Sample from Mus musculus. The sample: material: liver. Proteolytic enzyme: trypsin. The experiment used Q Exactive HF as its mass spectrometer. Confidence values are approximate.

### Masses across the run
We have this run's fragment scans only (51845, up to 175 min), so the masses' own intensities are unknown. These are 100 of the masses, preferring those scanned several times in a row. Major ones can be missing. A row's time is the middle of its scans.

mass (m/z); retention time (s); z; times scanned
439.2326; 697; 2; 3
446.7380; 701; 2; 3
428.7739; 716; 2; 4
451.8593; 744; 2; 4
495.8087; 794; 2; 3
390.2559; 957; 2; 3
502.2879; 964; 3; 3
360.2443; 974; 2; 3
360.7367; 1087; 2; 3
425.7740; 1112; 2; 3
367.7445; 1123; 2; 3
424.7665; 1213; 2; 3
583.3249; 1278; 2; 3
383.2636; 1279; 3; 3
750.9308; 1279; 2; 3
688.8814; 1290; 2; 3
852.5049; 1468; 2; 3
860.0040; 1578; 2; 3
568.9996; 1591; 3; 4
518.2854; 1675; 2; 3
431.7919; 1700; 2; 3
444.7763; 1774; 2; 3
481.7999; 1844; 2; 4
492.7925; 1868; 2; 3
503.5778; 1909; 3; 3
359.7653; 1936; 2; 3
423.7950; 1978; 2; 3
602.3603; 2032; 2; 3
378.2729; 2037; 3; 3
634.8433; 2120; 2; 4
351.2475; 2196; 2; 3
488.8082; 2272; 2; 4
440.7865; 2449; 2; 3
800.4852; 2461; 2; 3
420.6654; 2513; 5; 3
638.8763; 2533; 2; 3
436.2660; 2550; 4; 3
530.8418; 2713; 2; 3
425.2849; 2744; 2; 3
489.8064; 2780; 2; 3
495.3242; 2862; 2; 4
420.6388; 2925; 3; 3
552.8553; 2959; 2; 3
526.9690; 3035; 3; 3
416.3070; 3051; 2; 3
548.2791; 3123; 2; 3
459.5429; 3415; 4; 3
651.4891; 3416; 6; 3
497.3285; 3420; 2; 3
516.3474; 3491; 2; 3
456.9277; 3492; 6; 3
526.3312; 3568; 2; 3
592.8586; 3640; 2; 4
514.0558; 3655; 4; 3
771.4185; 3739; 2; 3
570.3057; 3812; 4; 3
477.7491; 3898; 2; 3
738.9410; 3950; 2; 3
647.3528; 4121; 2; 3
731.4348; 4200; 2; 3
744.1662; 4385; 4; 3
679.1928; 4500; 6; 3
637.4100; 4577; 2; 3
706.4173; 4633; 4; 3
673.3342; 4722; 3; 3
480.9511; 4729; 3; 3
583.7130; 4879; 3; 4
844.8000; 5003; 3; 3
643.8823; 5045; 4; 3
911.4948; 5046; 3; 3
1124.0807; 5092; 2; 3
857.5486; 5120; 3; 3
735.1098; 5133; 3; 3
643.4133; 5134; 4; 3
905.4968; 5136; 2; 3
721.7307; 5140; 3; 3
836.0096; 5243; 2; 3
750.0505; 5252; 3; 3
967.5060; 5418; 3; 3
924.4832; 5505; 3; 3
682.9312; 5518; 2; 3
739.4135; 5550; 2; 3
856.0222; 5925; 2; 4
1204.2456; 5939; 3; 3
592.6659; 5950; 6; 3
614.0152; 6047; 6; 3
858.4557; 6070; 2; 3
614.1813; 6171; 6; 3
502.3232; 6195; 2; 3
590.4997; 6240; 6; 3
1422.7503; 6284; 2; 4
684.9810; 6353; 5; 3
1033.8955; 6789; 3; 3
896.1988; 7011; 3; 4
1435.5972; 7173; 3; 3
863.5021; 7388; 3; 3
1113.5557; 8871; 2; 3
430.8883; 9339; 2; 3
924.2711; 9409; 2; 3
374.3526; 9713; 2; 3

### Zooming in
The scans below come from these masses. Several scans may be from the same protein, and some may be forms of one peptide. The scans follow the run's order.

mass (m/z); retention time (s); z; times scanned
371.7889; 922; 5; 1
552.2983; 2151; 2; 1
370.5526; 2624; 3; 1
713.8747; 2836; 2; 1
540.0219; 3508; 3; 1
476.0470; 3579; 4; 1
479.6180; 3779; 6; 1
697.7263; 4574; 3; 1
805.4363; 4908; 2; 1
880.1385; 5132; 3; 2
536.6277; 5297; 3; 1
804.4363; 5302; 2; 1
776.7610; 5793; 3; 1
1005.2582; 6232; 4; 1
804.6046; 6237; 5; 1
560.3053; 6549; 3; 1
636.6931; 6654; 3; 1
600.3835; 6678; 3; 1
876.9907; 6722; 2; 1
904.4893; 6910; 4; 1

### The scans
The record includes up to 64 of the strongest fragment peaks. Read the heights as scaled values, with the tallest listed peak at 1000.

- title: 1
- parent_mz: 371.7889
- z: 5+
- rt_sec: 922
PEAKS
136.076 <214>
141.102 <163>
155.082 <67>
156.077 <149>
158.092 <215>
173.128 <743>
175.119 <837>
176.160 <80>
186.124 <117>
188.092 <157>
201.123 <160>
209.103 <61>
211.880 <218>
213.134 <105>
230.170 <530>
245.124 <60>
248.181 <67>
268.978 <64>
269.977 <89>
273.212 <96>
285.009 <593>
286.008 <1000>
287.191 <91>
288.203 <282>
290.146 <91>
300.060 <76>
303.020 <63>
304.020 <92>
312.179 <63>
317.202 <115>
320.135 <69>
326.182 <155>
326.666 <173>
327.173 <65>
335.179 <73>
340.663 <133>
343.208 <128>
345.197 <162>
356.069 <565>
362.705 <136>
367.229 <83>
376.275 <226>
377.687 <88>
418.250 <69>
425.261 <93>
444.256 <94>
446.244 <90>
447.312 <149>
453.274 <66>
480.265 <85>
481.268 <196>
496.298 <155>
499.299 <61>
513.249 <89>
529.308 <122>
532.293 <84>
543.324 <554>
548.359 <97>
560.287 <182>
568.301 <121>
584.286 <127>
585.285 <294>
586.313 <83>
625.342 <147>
Putative peptide: (tmt)-DTNHGPQNHEAHLR (very high, 99%)
Assignments:
- y1 +R, 175.119
- y2 +L, 288.203
- y3 +H, 425.261
- y3^2, 213.134
- y4 +A, 496.298
- y5 +E, 625.342
- b1 +(tmt)-D, 345.197
- b2 +T, 446.244
- b3 +N, 560.287
- b5^2 +HG, 377.687
- y1-NH3, 158.092
- b4-NH3^2, 340.663
- a1, 317.202
- a2, 418.250
- a3, 532.293
- cleaved tag, 230.170

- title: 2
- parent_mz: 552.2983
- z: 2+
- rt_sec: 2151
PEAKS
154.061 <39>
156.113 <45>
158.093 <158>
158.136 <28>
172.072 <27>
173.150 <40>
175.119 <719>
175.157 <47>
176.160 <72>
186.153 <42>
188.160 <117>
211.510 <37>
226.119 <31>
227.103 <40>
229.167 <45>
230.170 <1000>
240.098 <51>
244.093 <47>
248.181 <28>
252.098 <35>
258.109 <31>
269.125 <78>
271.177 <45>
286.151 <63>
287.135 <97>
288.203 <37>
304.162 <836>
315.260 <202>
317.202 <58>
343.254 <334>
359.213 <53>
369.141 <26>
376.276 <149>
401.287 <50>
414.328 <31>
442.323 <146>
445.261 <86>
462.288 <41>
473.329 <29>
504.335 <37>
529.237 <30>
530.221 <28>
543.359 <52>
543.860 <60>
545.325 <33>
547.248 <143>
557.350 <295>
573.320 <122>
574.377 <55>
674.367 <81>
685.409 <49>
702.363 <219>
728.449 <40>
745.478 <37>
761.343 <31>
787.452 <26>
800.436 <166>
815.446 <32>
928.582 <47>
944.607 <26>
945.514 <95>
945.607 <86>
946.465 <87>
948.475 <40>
Putative peptide: (tmt)-LVDQDER (very high, 99%)
Assignments:
- y1 +R, 175.119
- y2 +E, 304.162
- y4 +QD, 547.248
- y6 +VD, 761.343
- b1 +(tmt)-L, 343.254
- b2 +V, 442.323
- b3 +D, 557.350
- b4 +Q, 685.409
- b5 +D, 800.436
- y1-NH3, 158.093
- y2-H2O, 286.151
- y2-NH3, 287.135
- y4-H2O, 529.237
- y4-NH3, 530.221
- a1, 315.260
- a2, 414.328
- DQ internal, 244.093
- cleaved tag, 230.170
Apparently also in the isolation window: (tmt)-SQQEILR (2+), giving y2 288.203, y3 401.287, b2 445.261, b3 573.320, b4 702.363, b5 815.446

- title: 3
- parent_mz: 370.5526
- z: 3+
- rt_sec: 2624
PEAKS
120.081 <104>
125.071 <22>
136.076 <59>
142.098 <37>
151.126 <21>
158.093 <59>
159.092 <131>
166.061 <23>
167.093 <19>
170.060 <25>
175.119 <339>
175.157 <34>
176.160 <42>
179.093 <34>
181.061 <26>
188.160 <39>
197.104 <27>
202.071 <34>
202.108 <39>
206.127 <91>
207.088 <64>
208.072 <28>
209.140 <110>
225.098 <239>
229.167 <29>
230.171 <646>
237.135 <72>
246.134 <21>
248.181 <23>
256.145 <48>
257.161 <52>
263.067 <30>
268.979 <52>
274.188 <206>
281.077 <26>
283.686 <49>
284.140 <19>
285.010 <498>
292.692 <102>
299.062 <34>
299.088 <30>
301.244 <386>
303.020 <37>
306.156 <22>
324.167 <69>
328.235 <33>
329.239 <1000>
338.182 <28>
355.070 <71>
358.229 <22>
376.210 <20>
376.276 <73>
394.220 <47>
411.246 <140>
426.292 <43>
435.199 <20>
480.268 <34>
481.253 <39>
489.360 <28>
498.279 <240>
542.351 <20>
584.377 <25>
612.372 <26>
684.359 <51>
Putative peptide: (tmt)-VPWSHVR (very high, 99%)
Assignments:
- y1 +R, 175.119
- y2 +V, 274.188
- y3 +H, 411.246
- y3^2, 206.127
- y4 +S, 498.279
- y5 +W, 684.359
- b1 +(tmt)-V, 329.239
- b2 +P, 426.292
- b3 +W, 612.372
- y1-NH3, 158.093
- y2-NH3, 257.161
- y3-NH3, 394.220
- y4-H2O, 480.268
- y4-NH3, 481.253
- a1, 301.244
- a3, 584.377
- SH-CO internal, 197.104
- SH-H2O internal, 207.088
- HV-CO internal, 209.140
- SH internal, 225.098
- HV internal, 237.135
- PW-CO internal, 256.145
- PW internal, 284.140
- SHV-H2O internal, 306.156
- SHV internal, 324.167
- W immonium, 159.092
- cleaved tag, 230.171

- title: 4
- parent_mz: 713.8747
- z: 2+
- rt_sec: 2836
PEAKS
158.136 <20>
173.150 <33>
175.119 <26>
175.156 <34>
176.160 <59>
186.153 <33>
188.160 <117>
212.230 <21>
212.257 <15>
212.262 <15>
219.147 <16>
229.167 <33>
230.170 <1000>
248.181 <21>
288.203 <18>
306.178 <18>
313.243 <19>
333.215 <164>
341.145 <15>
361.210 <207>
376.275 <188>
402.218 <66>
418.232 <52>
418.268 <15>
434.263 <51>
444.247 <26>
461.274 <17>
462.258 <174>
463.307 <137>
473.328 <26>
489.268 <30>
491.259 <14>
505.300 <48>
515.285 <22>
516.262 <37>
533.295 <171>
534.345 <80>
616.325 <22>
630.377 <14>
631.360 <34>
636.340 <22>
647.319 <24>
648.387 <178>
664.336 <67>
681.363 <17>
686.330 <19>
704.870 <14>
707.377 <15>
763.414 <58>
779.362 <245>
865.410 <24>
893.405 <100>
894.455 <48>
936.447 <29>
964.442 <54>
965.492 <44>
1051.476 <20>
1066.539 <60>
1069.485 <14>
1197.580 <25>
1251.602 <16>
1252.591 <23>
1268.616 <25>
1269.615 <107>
Putative peptide: (tmt)-MTAMDNASK(tmt) (very high, 99%)
Assignments:
- y1 +K(tmt), 376.275
- y2 +S, 463.307
- y3 +A, 534.345
- y4 +N, 648.387
- y5 +D, 763.414
- y6 +M, 894.455
- y7 +A, 965.492
- y8 +T, 1066.539
- b1 +(tmt)-M, 361.210
- b2 +T, 462.258
- b3 +A, 533.295
- b4 +M, 664.336
- b5 +D, 779.362
- b6 +N, 893.405
- b7 +A, 964.442
- b8 +S, 1051.476
- y4-H2O, 630.377
- y4-NH3, 631.360
- b2-H2O, 444.247
- b3-H2O, 515.285
- a1, 333.215
- a2, 434.263
- a3, 505.300
- a4, 636.340
- a6, 865.410
- a7, 936.447
- parent-H2O^2, 704.870
- cleaved tag, 230.170

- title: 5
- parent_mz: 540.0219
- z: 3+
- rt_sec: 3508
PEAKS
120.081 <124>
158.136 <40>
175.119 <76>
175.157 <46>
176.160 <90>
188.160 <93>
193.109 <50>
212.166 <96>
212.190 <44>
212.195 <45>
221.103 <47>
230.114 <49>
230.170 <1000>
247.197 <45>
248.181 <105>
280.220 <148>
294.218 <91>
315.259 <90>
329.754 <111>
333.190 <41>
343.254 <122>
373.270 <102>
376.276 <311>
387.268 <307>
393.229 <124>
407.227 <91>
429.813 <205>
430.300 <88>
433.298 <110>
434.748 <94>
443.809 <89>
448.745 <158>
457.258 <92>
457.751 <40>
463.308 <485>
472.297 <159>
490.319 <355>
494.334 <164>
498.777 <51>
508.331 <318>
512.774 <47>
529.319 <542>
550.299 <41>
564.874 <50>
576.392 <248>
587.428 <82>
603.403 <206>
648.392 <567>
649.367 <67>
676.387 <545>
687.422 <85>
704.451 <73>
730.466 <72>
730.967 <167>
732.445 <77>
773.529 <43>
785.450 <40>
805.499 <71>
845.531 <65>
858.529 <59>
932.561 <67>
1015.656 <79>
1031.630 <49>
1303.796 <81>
Putative peptide: (tmt)-K(tmt)VSLELGGK(tmt) (very high, 99%)
Assignments:
- y1 +K(tmt), 376.276
- y2 +G, 433.298
- y3 +G, 490.319
- y4 +L, 603.403
- y5 +E, 732.445
- y6 +L, 845.531
- y7 +S, 932.561
- y8 +V, 1031.630
- b1 +(tmt)-K(tmt), 587.428
- b1^2, 294.218
- b3 +VS, 773.529
- b3^2, 387.268
- b4^2 +L, 443.809
- b5 +E, 1015.656
- b5^2, 508.331
- b6^2 +L, 564.874
- cleaved tag, 230.170
Apparently also in the isolation window: (tmt)-LEGFHTQISK(tmt) (3+), giving y2 463.308, b2 472.297, b3 529.319, y3 576.392, b4 676.387, y4 704.451, y5 805.499

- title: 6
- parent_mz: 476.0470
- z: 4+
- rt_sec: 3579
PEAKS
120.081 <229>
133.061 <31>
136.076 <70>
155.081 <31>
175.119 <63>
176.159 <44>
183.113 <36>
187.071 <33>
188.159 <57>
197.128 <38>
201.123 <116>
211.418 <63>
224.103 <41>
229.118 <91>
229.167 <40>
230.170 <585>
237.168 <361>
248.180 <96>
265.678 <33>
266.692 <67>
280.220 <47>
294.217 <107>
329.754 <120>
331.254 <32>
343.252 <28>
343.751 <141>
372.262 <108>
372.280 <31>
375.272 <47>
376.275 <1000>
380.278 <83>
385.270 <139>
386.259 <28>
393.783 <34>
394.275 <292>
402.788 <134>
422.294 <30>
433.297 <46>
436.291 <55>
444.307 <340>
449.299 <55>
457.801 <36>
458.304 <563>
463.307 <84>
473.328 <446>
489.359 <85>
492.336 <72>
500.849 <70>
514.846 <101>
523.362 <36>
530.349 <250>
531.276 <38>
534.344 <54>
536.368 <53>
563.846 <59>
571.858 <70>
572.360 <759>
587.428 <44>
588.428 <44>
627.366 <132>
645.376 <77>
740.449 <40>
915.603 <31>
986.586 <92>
Putative peptide: (tmt)-K(tmt)VTQLDLDGPK(tmt) (very high, 99%)
Assignments:
- y1 +K(tmt), 376.275
- y2 +P, 473.328
- y2^2, 237.168
- y3 +G, 530.349
- y3^2, 265.678
- y4 +D, 645.376
- b1 +(tmt)-K(tmt), 587.428
- b1^2, 294.217
- b2^2 +V, 343.751
- b3^2 +T, 394.275
- b4 +Q, 915.603
- b4^2, 458.304
- b5^2 +L, 514.846
- b6^2 +D, 572.360
- y4-H2O, 627.366
- y5-H2O, 740.449
- b3-H2O^2, 385.270
- b4-H2O^2, 449.299
- b6-NH3^2, 563.846
- GP internal, 155.081
- VT-H2O internal, 183.113
- VT internal, 201.123
- LD internal, 229.118
- cleaved tag, 230.170

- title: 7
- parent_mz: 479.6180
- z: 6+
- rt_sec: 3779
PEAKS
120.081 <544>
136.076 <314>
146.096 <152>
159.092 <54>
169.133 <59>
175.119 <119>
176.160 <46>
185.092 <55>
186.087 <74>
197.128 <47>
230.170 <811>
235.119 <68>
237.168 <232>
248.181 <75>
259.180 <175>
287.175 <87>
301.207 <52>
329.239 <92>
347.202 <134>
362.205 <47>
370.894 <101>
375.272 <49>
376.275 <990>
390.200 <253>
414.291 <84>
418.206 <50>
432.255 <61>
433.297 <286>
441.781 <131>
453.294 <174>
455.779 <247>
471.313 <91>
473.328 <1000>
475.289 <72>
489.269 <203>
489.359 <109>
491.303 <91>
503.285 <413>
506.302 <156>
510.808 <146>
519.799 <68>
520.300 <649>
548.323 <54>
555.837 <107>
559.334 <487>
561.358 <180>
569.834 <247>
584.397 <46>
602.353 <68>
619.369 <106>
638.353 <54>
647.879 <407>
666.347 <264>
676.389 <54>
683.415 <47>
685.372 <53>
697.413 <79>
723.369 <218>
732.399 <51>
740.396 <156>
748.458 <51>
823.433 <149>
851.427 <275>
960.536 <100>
Putative peptide: (tmt)-K(tmt)EGHEVVGVFTIPDK(tmt)DGK(tmt) at M+1 (very high, 99%)
Assignments:
- y1 +K(tmt), 376.275
- y2 +G, 433.297
- y3 +D, 548.323
- y4^2 +K(tmt), 453.294
- y5^2 +D, 510.808
- y6^2 +P, 559.334
- b4^2, 455.779
- b5^2 +E, 520.300
- b5^3, 347.202
- b6^2 +V, 569.834
- b7^2 +V, 619.369
- b8^2 +G, 647.879
- b8^3, 432.255
- b9^2 +V, 697.413
- FTI internal, 362.205
- PDK(tmt)D internal, 685.372
- F immonium, 120.081
- cleaved tag, 230.170

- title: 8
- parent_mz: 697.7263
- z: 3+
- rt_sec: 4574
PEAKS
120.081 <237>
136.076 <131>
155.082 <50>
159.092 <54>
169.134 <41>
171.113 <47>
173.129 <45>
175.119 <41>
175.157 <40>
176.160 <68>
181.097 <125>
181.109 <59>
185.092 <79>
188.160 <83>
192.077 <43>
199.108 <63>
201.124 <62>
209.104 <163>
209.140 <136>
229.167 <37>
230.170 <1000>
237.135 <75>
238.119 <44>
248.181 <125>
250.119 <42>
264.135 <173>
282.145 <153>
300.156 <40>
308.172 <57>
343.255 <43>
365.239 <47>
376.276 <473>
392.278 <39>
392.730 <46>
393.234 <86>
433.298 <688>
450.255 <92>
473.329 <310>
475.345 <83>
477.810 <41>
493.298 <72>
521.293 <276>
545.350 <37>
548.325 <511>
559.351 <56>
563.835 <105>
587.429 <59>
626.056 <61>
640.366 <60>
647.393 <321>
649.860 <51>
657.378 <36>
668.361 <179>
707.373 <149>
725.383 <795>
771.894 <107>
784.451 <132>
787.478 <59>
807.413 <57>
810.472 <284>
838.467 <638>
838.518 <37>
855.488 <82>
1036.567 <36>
Putative peptide: (tmt)-YGAFGLPTTVAHVDGK(tmt) (very high, 99%)
Assignments:
- y1 +K(tmt), 376.276
- y2 +G, 433.298
- y3 +D, 548.325
- y4 +V, 647.393
- y5 +H, 784.451
- y5^2, 392.730
- y6 +A, 855.488
- b1 +(tmt)-Y, 393.234
- b2 +G, 450.255
- b3 +A, 521.293
- b4 +F, 668.361
- b5 +G, 725.383
- b6 +L, 838.467
- b8 +PT, 1036.567
- b5-H2O, 707.373
- a1, 365.239
- a3, 493.298
- a4, 640.366
- a6, 810.472
- GL internal, 171.113
- TV-CO internal, 173.129
- PT-H2O internal, 181.097
- AH-CO internal, 181.109
- PT internal, 199.108
- TV internal, 201.124
- AH internal, 209.104
- HV-CO internal, 209.140
- HV internal, 237.135
- PTT-H2O internal, 282.145
- PTT internal, 300.156
- VAH internal, 308.172
- F immonium, 120.081
- Y immonium, 136.076
- cleaved tag, 230.170

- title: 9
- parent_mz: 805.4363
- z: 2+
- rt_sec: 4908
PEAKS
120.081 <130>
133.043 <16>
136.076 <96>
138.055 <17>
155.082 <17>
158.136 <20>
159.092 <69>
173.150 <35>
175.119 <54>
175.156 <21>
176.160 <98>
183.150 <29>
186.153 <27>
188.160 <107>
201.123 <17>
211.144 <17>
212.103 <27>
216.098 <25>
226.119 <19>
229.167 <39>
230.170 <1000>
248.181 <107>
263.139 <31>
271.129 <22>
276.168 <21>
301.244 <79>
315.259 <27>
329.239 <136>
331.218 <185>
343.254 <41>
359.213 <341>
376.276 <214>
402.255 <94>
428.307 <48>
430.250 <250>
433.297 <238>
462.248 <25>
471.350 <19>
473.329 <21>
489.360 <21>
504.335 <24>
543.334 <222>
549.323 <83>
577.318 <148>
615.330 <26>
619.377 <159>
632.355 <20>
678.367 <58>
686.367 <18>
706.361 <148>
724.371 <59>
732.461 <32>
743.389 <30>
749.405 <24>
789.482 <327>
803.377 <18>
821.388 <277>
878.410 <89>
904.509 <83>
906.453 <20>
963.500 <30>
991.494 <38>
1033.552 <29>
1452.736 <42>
Putative peptide: (tmt)-EAFEN(deam)GLWGK(tmt) (very high, 99%)
Assignments:
- y1 +K(tmt), 376.276
- y2 +G, 433.297
- y3 +W, 619.377
- y4 +L, 732.461
- y5 +G, 789.482
- y6 +N(deam), 904.509
- y7 +E, 1033.552
- b1 +(tmt)-E, 359.213
- b2 +A, 430.250
- b3 +F, 577.318
- b4 +E, 706.361
- b5 +N(deam), 821.388
- b6 +G, 878.410
- b7 +L, 991.494
- b5-H2O, 803.377
- a1, 331.218
- a2, 402.255
- a3, 549.323
- a4, 678.367
- a7, 963.500
- F immonium, 120.081
- W immonium, 159.092
- cleaved tag, 230.170

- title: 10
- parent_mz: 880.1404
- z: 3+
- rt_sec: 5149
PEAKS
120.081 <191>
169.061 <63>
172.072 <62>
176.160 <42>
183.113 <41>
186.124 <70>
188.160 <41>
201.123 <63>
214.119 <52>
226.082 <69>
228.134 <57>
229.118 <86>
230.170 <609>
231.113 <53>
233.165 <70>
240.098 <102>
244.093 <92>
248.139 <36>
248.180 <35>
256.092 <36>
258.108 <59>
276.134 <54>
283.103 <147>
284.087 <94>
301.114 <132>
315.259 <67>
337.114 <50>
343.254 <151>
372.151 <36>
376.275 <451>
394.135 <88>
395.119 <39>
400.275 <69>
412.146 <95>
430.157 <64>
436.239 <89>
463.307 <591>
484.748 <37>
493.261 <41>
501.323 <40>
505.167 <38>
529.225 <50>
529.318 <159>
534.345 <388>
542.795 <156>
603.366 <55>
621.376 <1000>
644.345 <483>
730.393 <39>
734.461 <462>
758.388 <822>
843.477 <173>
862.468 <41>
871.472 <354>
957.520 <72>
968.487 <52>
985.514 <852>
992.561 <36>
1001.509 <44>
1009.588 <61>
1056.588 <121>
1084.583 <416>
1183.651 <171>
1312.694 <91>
Putative peptide: no peptide assigned

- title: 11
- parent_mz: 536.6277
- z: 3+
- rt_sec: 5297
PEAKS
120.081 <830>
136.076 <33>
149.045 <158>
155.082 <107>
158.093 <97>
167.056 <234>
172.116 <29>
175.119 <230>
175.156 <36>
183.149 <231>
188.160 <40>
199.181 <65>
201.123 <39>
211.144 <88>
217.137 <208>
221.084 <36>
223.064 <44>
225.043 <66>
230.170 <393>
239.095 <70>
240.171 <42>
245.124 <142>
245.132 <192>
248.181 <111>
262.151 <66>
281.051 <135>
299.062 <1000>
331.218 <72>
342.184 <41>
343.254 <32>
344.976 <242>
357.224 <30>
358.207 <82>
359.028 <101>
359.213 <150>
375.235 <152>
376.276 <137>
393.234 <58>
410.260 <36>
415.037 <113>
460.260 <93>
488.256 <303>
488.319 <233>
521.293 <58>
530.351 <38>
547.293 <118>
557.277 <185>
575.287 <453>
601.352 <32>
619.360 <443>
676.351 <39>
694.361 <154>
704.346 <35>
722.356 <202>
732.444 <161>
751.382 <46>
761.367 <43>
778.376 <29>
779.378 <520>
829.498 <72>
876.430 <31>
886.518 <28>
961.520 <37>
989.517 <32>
Putative peptide: (tmt)-EESFGPIMIISR (very high, 99%)
Assignments:
- y1 +R, 175.119
- y2 +S, 262.151
- y3 +I, 375.235
- y4 +I, 488.319
- y5 +M, 619.360
- y6 +I, 732.444
- y7 +P, 829.498
- y8 +G, 886.518
- b1 +(tmt)-E, 359.213
- b2 +E, 488.256
- b3 +S, 575.287
- b4 +F, 722.356
- b5 +G, 779.378
- b6 +P, 876.430
- b7 +I, 989.517
- y1-NH3, 158.093
- y2-NH3, 245.124
- y3-H2O, 357.224
- y3-NH3, 358.207
- y5-H2O, 601.352
- b3-H2O, 557.277
- b4-H2O, 704.346
- b5-H2O, 761.367
- a1, 331.218
- a2, 460.260
- a3, 547.293
- a4, 694.361
- a5, 751.382
- a7, 961.520
- GP internal, 155.082
- PI-CO internal, 183.149
- IS internal, 201.123
- PI internal, 211.144
- IM-CO internal, 217.137
- IM internal, 245.132
- PIM internal, 342.184
- F immonium, 120.081
- cleaved tag, 230.170

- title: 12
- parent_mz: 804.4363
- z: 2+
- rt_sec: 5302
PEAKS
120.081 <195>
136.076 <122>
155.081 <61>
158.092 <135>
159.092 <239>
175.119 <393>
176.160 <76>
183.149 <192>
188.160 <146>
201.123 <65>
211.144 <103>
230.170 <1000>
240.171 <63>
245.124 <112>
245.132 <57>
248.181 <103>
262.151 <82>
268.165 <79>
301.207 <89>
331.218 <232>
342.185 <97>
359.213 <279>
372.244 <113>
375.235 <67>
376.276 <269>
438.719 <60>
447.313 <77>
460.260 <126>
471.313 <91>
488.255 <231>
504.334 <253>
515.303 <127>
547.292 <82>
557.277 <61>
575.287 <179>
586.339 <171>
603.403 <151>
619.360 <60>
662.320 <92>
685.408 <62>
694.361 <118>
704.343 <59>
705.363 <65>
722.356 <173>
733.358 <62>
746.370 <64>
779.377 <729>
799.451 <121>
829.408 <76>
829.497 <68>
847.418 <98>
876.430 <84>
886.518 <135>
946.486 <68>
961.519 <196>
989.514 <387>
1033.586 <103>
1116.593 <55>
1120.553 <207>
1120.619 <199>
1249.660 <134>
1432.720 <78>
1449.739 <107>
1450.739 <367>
Same neutral mass as scan 11, in a different charge state and at about the same time. Recurring here: scan 11's b6, b7, y1, y2, y3, y5, y7 and y8.
Putative peptide: (tmt)-EESFGPIMIISR (very high, 99%)
Assignments:
- y1 +R, 175.119
- y2 +S, 262.151
- y3 +I, 375.235
- y5 +MI, 619.360
- y7 +PI, 829.497
- y8 +G, 886.518
- y9 +F, 1033.586
- y10 +S, 1120.619
- y11 +E, 1249.660
- b1 +(tmt)-E, 359.213
- b2 +E, 488.255
- b3 +S, 575.287
- b4 +F, 722.356
- b5 +G, 779.377
- b6 +P, 876.430
- b7 +I, 989.514
- b8 +M, 1120.553
- y1-NH3, 158.092
- y2-NH3, 245.124
- b3-H2O, 557.277
- b4-H2O, 704.343
- a1, 331.218
- a2, 460.260
- a3, 547.292
- a4, 694.361
- a7, 961.519
- GP internal, 155.081
- PI-CO internal, 183.149
- IS internal, 201.123
- PI internal, 211.144
- IM internal, 245.132
- GPI internal, 268.165
- PIM internal, 342.185
- F immonium, 120.081
- cleaved tag, 230.170

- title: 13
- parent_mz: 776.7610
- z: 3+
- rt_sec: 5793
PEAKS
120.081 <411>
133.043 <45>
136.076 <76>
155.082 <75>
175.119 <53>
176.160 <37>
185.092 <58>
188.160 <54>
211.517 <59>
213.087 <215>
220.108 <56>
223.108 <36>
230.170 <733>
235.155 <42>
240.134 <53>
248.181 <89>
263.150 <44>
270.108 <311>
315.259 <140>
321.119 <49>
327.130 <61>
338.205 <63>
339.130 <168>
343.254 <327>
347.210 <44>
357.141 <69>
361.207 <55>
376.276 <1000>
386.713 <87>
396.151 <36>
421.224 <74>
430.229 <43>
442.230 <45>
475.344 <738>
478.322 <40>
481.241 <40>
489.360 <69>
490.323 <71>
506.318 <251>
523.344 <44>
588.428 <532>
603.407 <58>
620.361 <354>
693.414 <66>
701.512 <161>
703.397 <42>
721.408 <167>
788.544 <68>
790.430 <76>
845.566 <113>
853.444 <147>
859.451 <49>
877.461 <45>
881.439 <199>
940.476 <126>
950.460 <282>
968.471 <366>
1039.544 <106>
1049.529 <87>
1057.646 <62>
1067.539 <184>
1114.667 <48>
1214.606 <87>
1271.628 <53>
Putative peptide: (tmt)-LYNTC(cam)SVFGPDGSLLVK(tmt) (very high, 99%)
Assignments:
- y1 +K(tmt), 376.276
- y2 +V, 475.344
- y3 +L, 588.428
- y4 +L, 701.512
- y5 +S, 788.544
- y6 +G, 845.566
- y8 +PD, 1057.646
- y9 +G, 1114.667
- b1 +(tmt)-L, 343.254
- b2 +Y, 506.318
- b3 +N, 620.361
- b4 +T, 721.408
- b5 +C(cam), 881.439
- b6 +S, 968.471
- b7 +V, 1067.539
- b8 +F, 1214.606
- b9 +G, 1271.628
- b4-H2O, 703.397
- b6-H2O, 950.460
- b7-H2O, 1049.529
- a1, 315.259
- a2, 478.322
- a4, 693.414
- a5, 853.444
- a6, 940.476
- a7, 1039.544
- GP internal, 155.082
- PD-CO internal, 185.092
- PD internal, 213.087
- GPD internal, 270.108
- GPDG internal, 327.130
- PDGS internal, 357.141
- F immonium, 120.081
- C(cam) immonium, 133.043
- Y immonium, 136.076
- cleaved tag, 230.170

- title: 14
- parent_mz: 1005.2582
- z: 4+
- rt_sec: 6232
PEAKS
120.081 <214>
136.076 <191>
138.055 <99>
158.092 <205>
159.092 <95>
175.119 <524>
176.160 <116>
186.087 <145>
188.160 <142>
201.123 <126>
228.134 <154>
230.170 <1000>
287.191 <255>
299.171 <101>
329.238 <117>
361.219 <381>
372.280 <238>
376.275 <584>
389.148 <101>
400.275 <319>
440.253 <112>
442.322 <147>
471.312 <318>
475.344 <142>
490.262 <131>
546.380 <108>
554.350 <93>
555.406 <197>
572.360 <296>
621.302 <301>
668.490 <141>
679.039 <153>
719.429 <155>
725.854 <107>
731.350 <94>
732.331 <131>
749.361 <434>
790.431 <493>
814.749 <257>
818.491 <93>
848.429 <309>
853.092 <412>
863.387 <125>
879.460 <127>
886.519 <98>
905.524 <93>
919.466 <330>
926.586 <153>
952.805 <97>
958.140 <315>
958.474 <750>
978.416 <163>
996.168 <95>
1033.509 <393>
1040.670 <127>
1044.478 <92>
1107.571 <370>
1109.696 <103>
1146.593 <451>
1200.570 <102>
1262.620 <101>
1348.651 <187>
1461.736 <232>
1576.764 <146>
Putative peptide: (tmt)-GLATFC(cam)LDK(tmt)DALRDEYDDLSDLNAVQMESVR (very high, 99%)
Assignments:
- y1 +R, 175.119
- y3 +SV, 361.219
- y4 +E, 490.262
- y5 +M, 621.302
- y6 +Q, 749.361
- y7 +V, 848.429
- y8 +A, 919.466
- y9 +N, 1033.509
- y10 +L, 1146.593
- y12 +SD, 1348.651
- y13 +L, 1461.736
- y14 +D, 1576.764
- b1 +(tmt)-G, 287.191
- b2 +L, 400.275
- b3 +A, 471.312
- b4 +T, 572.360
- b5 +F, 719.429
- b6 +C(cam), 879.460
- b8 +LD, 1107.571
- b10^2 +K(tmt)D, 790.431
- b14^3, 679.039
- b17^3 +EYD, 814.749
- b18^3 +D, 853.092
- b21^3 +LSD, 958.140
- y1-NH3, 158.092
- y6-H2O, 731.350
- y6-NH3, 732.331
- b4-H2O, 554.350
- a2, 372.280
- NA internal, 186.087
- LS internal, 201.123
- LN internal, 228.134
- LNA internal, 299.171
- C(cam)LD internal, 389.148
- F immonium, 120.081
- Y immonium, 136.076
- cleaved tag, 230.170
- b21^3 M+1, 958.474

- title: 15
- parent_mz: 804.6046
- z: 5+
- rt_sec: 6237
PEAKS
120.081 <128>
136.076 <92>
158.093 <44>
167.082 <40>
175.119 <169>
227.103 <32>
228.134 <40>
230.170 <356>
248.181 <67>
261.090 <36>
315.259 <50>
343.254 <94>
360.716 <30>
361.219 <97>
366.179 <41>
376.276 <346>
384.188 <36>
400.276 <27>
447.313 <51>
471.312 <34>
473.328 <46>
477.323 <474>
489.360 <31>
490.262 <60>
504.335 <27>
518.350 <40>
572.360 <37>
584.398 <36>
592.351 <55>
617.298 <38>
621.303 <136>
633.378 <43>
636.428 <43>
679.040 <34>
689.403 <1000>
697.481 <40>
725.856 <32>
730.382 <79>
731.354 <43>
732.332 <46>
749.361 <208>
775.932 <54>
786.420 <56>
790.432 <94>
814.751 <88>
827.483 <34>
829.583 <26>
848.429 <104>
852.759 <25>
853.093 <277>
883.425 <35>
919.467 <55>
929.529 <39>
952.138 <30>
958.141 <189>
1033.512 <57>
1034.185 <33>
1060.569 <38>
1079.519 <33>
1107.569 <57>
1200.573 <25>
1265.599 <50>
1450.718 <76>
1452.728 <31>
Putative peptide: (tmt)-GLATFC(cam)LDK(tmt)DALRDEYDDLSDLNAVQMESVR at M+1 (very high, 98%)
Assignments:
- y1 +R, 175.119
- y3 +SV, 361.219
- y4 +E, 490.262
- y5 +M, 621.303
- y6 +Q, 749.361
- y7 +V, 848.429
- y8 +A, 919.467
- y9 +N, 1033.512
- b2 +(tmt)-GL, 400.276
- b3 +A, 471.312
- b4 +T, 572.360
- b8, 1107.569
- b10^2 +K(tmt)D, 790.432
- b14^3, 679.040
- b17^3 +EYD, 814.751
- b18^3 +D, 853.093
- b21^3 +LSD, 958.141
- y1-NH3, 158.093
- y6-H2O, 731.354
- y6-NH3, 732.332
- y6-H2O^2, 366.179
- F immonium, 120.081
- Y immonium, 136.076
- cleaved tag, 230.170

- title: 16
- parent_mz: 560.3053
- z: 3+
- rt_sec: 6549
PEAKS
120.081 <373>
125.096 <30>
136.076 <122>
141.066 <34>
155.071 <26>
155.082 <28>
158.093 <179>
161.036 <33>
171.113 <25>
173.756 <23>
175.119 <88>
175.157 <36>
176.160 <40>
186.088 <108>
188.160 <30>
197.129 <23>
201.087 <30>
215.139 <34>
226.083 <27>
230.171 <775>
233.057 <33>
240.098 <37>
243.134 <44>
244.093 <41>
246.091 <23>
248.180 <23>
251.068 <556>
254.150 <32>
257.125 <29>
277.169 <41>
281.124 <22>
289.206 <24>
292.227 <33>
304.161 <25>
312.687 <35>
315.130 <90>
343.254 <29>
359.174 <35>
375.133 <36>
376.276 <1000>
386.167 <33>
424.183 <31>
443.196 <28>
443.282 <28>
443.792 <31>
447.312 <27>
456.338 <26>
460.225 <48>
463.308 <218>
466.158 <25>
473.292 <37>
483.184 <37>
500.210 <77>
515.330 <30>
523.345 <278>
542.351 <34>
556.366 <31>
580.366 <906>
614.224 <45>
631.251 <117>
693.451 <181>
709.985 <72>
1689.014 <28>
Putative peptide: NAAENMLEILGFK(tmt) (very high, 99%)
Assignments:
- y1 +K(tmt), 376.276
- y2 +F, 523.345
- y3 +G, 580.366
- y4 +L, 693.451
- b2 +NA, 186.088
- b3 +A, 257.125
- b4 +E, 386.167
- b5 +N, 500.210
- b6 +M, 631.251
- b3-NH3, 240.098
- b5-NH3, 483.184
- b6-NH3, 614.224
- a2, 158.093
- LG internal, 171.113
- AE internal, 201.087
- LE-CO internal, 215.139
- EN-H2O internal, 226.083
- LE internal, 243.134
- EN internal, 244.093
- NM internal, 246.091
- AEN internal, 315.130
- NML internal, 359.174
- ENM internal, 375.133
- F immonium, 120.081
- cleaved tag, 230.171

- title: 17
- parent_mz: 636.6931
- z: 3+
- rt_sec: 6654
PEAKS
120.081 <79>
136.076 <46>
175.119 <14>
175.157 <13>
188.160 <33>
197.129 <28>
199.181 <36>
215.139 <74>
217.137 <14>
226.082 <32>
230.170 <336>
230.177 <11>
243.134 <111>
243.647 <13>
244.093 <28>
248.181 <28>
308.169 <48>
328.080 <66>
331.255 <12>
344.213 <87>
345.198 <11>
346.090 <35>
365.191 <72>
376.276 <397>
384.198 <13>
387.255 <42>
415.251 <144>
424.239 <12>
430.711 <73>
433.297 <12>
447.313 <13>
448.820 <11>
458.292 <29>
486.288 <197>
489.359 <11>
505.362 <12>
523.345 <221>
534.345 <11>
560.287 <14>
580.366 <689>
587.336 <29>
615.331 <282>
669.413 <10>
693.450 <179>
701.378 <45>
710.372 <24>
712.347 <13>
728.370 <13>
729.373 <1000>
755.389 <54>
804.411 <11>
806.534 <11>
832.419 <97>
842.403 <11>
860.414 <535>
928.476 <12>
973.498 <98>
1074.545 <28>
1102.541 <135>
Relative to scan 16, the neutral mass is about 229.16 Da heavier. The peaks in common include scan 16's y1, y2, y3 and y4. Moved by the same mass: that scan's b2 to 415.251, b3 to 486.288, b4 to 615.331, b5 to 729.373, b6 to 860.414.
Putative peptide: (tmt)-NAAENMLEILGFK(tmt) (very high, 99%)
Assignments:
- y1 +K(tmt), 376.276
- y2 +F, 523.345
- y3 +G, 580.366
- y4 +L, 693.450
- y5 +I, 806.534
- b1 +(tmt)-N, 344.213
- b2 +A, 415.251
- b3 +A, 486.288
- b4 +E, 615.331
- b5 +N, 729.373
- b6 +M, 860.414
- b7 +L, 973.498
- b8 +E, 1102.541
- b5-NH3, 712.347
- b6-H2O, 842.403
- a2, 387.255
- a3, 458.292
- a4, 587.336
- a5, 701.378
- a6, 832.419
- a8, 1074.545
- LE-CO internal, 215.139
- EN-H2O internal, 226.082
- LE internal, 243.134
- EN internal, 244.093
- F immonium, 120.081
- cleaved tag, 230.170

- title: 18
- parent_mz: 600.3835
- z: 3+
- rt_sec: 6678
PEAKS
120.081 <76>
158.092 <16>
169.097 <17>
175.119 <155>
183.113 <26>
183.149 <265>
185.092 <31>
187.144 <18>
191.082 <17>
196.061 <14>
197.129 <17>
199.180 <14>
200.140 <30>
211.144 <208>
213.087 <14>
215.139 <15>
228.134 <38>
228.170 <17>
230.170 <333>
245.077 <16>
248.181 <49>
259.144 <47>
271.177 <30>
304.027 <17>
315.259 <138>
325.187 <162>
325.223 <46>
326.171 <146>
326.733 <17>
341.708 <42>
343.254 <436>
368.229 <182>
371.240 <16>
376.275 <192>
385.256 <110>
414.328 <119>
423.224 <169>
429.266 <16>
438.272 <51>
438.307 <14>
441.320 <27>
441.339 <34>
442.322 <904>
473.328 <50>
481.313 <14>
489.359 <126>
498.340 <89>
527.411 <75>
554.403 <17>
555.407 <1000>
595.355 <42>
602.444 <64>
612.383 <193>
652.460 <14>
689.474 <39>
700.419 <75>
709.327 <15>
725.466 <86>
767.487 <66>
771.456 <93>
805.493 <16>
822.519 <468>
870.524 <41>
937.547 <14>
Putative peptide: (tmt)-LVLPPLDPLNLPLR (very high, 99%)
Assignments:
- y1 +R, 175.119
- y3 +PL, 385.256
- y4 +L, 498.340
- y5 +N, 612.383
- y6 +L, 725.466
- y7 +P, 822.519
- y8 +D, 937.547
- b1 +(tmt)-L, 343.254
- b2 +V, 442.322
- b3 +L, 555.407
- b4 +P, 652.460
- y1-NH3, 158.092
- y2-NH3, 271.177
- y3-NH3, 368.229
- y4-NH3, 481.313
- y5-NH3, 595.355
- y7-NH3, 805.493
- a1, 315.259
- a2, 414.328
- a3, 527.411
- LP-CO internal, 183.149
- DP-CO internal, 185.092
- LN-CO internal, 200.140
- LP internal, 211.144
- DP internal, 213.087
- LN internal, 228.134
- PLN internal, 325.187
- PLD internal, 326.171
- PPLD internal, 423.224
- PLNL internal, 438.272
- cleaved tag, 230.170

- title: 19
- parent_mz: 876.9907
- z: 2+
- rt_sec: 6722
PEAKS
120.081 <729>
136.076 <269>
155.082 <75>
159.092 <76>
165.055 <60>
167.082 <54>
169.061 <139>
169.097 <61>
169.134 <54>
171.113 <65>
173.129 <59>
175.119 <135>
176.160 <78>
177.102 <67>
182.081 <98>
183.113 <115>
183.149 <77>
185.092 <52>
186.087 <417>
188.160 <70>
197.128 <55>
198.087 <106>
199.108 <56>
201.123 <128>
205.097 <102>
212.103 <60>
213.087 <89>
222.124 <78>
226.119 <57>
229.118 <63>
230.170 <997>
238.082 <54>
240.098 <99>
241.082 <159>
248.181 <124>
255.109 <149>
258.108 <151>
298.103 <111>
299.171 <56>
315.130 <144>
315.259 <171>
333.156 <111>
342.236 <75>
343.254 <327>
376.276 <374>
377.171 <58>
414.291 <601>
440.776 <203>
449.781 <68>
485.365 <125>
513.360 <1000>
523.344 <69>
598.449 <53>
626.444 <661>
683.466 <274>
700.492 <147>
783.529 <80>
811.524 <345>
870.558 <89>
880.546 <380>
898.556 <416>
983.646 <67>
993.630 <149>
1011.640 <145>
Putative peptide: (tmt)-IAVIGQSLFGQEVY (very high, 99%)
Assignments:
- y1 +Y, 182.081
- b1 +(tmt)-I, 343.254
- b2 +A, 414.291
- b3 +V, 513.360
- b4 +I, 626.444
- b5 +G, 683.466
- b6 +Q, 811.524
- b7 +S, 898.556
- b8 +L, 1011.640
- b7-H2O, 880.546
- b8-H2O, 993.630
- a1, 315.259
- a3, 485.365
- a4, 598.449
- a6, 783.529
- a7, 870.558
- a8, 983.646
- AV internal, 171.113
- SL-CO internal, 173.129
- FG-CO internal, 177.102
- SL-H2O internal, 183.113
- GQ internal, 186.087
- SL internal, 201.123
- FG internal, 205.097
- EV internal, 229.118
- QE-H2O internal, 240.098
- QE internal, 258.108
- IGQ internal, 299.171
- GQE internal, 315.130
- FGQ internal, 333.156
- F immonium, 120.081
- Y immonium, 136.076
- cleaved tag, 230.170

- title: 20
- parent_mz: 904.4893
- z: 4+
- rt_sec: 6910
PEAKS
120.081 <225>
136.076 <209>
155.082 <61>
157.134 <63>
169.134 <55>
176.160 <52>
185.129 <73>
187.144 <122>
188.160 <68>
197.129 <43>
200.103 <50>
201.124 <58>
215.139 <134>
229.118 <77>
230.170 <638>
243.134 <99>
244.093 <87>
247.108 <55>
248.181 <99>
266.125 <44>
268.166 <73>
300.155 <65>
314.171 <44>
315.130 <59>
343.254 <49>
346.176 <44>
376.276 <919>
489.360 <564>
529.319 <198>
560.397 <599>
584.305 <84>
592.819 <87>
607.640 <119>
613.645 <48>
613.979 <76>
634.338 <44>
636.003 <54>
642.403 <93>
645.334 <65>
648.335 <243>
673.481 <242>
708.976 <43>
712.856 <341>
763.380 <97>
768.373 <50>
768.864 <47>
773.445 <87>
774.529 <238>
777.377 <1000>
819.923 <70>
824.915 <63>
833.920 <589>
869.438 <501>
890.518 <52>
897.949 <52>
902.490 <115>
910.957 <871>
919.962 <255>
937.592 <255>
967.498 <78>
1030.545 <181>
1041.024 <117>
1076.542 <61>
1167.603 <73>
Putative peptide: (tmt)-LADLMEQHQEELATIEALDAGAVYTLALK(tmt) (very high, 99%)
Assignments:
- y1 +K(tmt), 376.276
- y2 +L, 489.360
- y3 +A, 560.397
- y4 +L, 673.481
- y5 +T, 774.529
- y6 +Y, 937.592
- b1 +(tmt)-L, 343.254
- b3 +AD, 529.319
- b4 +L, 642.403
- b5 +M, 773.445
- b6 +E, 902.490
- b7 +Q, 1030.545
- b8 +H, 1167.603
- b8^2, 584.305
- b9^2 +Q, 648.335
- b10^2 +E, 712.856
- b11^2 +E, 777.377
- b12^2 +L, 833.920
- b13^2 +A, 869.438
- b14^2 +T, 919.962
- b16^2 +IE, 1041.024
- b17^2 +A, 1076.542
- b11-H2O^2, 768.373
- b11-NH3^2, 768.864
- b12-H2O^2, 824.915
- b14-H2O^2, 910.957
- b15-H2O^2, 967.498
- LA-CO internal, 157.134
- LA internal, 185.129
- TI-CO internal, 187.144
- TI-H2O internal, 197.129
- AGA internal, 200.103
- DL-CO internal, 201.124
- TI internal, 215.139
- DL internal, 229.118
- EL internal, 243.134
- DAG internal, 244.093
- QH internal, 266.125
- ADL internal, 300.155
- ELA internal, 314.171
- DAGA internal, 315.130
- Y immonium, 136.076
- cleaved tag, 230.170

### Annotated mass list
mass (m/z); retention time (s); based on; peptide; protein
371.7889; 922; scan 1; (tmt)-DTNHGPQNHEAHLR; Aldh1l1
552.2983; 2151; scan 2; (tmt)-LVDQDER; Cfi
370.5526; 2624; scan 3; (tmt)-VPWSHVR; Npepl1
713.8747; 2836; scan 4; (tmt)-MTAMDNASK(tmt); Atp5f1c
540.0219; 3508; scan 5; (tmt)-K(tmt)VSLELGGK(tmt); Aldh1l1 (or a close relative)
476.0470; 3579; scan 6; (tmt)-K(tmt)VTQLDLDGPK(tmt); Pdap1
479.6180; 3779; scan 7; (tmt)-K(tmt)EGHEVVGVFTIPDK(tmt)DGK(tmt) at M+1; Aldh1l1
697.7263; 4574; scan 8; (tmt)-YGAFGLPTTVAHVDGK(tmt); Gstk1
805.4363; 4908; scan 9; (tmt)-EAFEN(deam)GLWGK(tmt); Aldh1l1
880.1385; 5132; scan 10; unknown; -
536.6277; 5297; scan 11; (tmt)-EESFGPIMIISR; Aldh1l1
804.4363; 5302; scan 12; (tmt)-EESFGPIMIISR; Aldh1l1
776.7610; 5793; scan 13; (tmt)-LYNTC(cam)SVFGPDGSLLVK(tmt); Nit2
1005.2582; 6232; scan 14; (tmt)-GLATFC(cam)LDK(tmt)DALRDEYDDLSDLNAVQMESVR; Pgrmc2
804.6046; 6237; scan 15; (tmt)-GLATFC(cam)LDK(tmt)DALRDEYDDLSDLNAVQMESVR at M+1; Pgrmc2
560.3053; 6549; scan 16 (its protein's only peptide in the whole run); NAAENMLEILGFK(tmt); Stau1 (rests on one peptide)
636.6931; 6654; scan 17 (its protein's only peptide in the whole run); (tmt)-NAAENMLEILGFK(tmt); Stau1 (rests on one peptide)
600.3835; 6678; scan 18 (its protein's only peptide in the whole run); (tmt)-LVLPPLDPLNLPLR; Skic2 (rests on one peptide)
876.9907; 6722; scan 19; (tmt)-IAVIGQSLFGQEVY; Aldh1l1
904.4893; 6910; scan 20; (tmt)-LADLMEQHQEELATIEALDAGAVYTLALK(tmt); Aldh1l1

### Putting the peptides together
- Scans 1, 5, 7, 9, 11, 12, 19 and 20: 7 peptides of Cytosolic 10-formyltetrahydrofolate dehydrogenase (Aldh1l1, Q8R0Y6). These scans cover residues 3-16, 21-38, 470-479, 492-520, 669-677, 743-756 and 803-814 of its 902 residues. 1 of the peptides could also come from a close relative.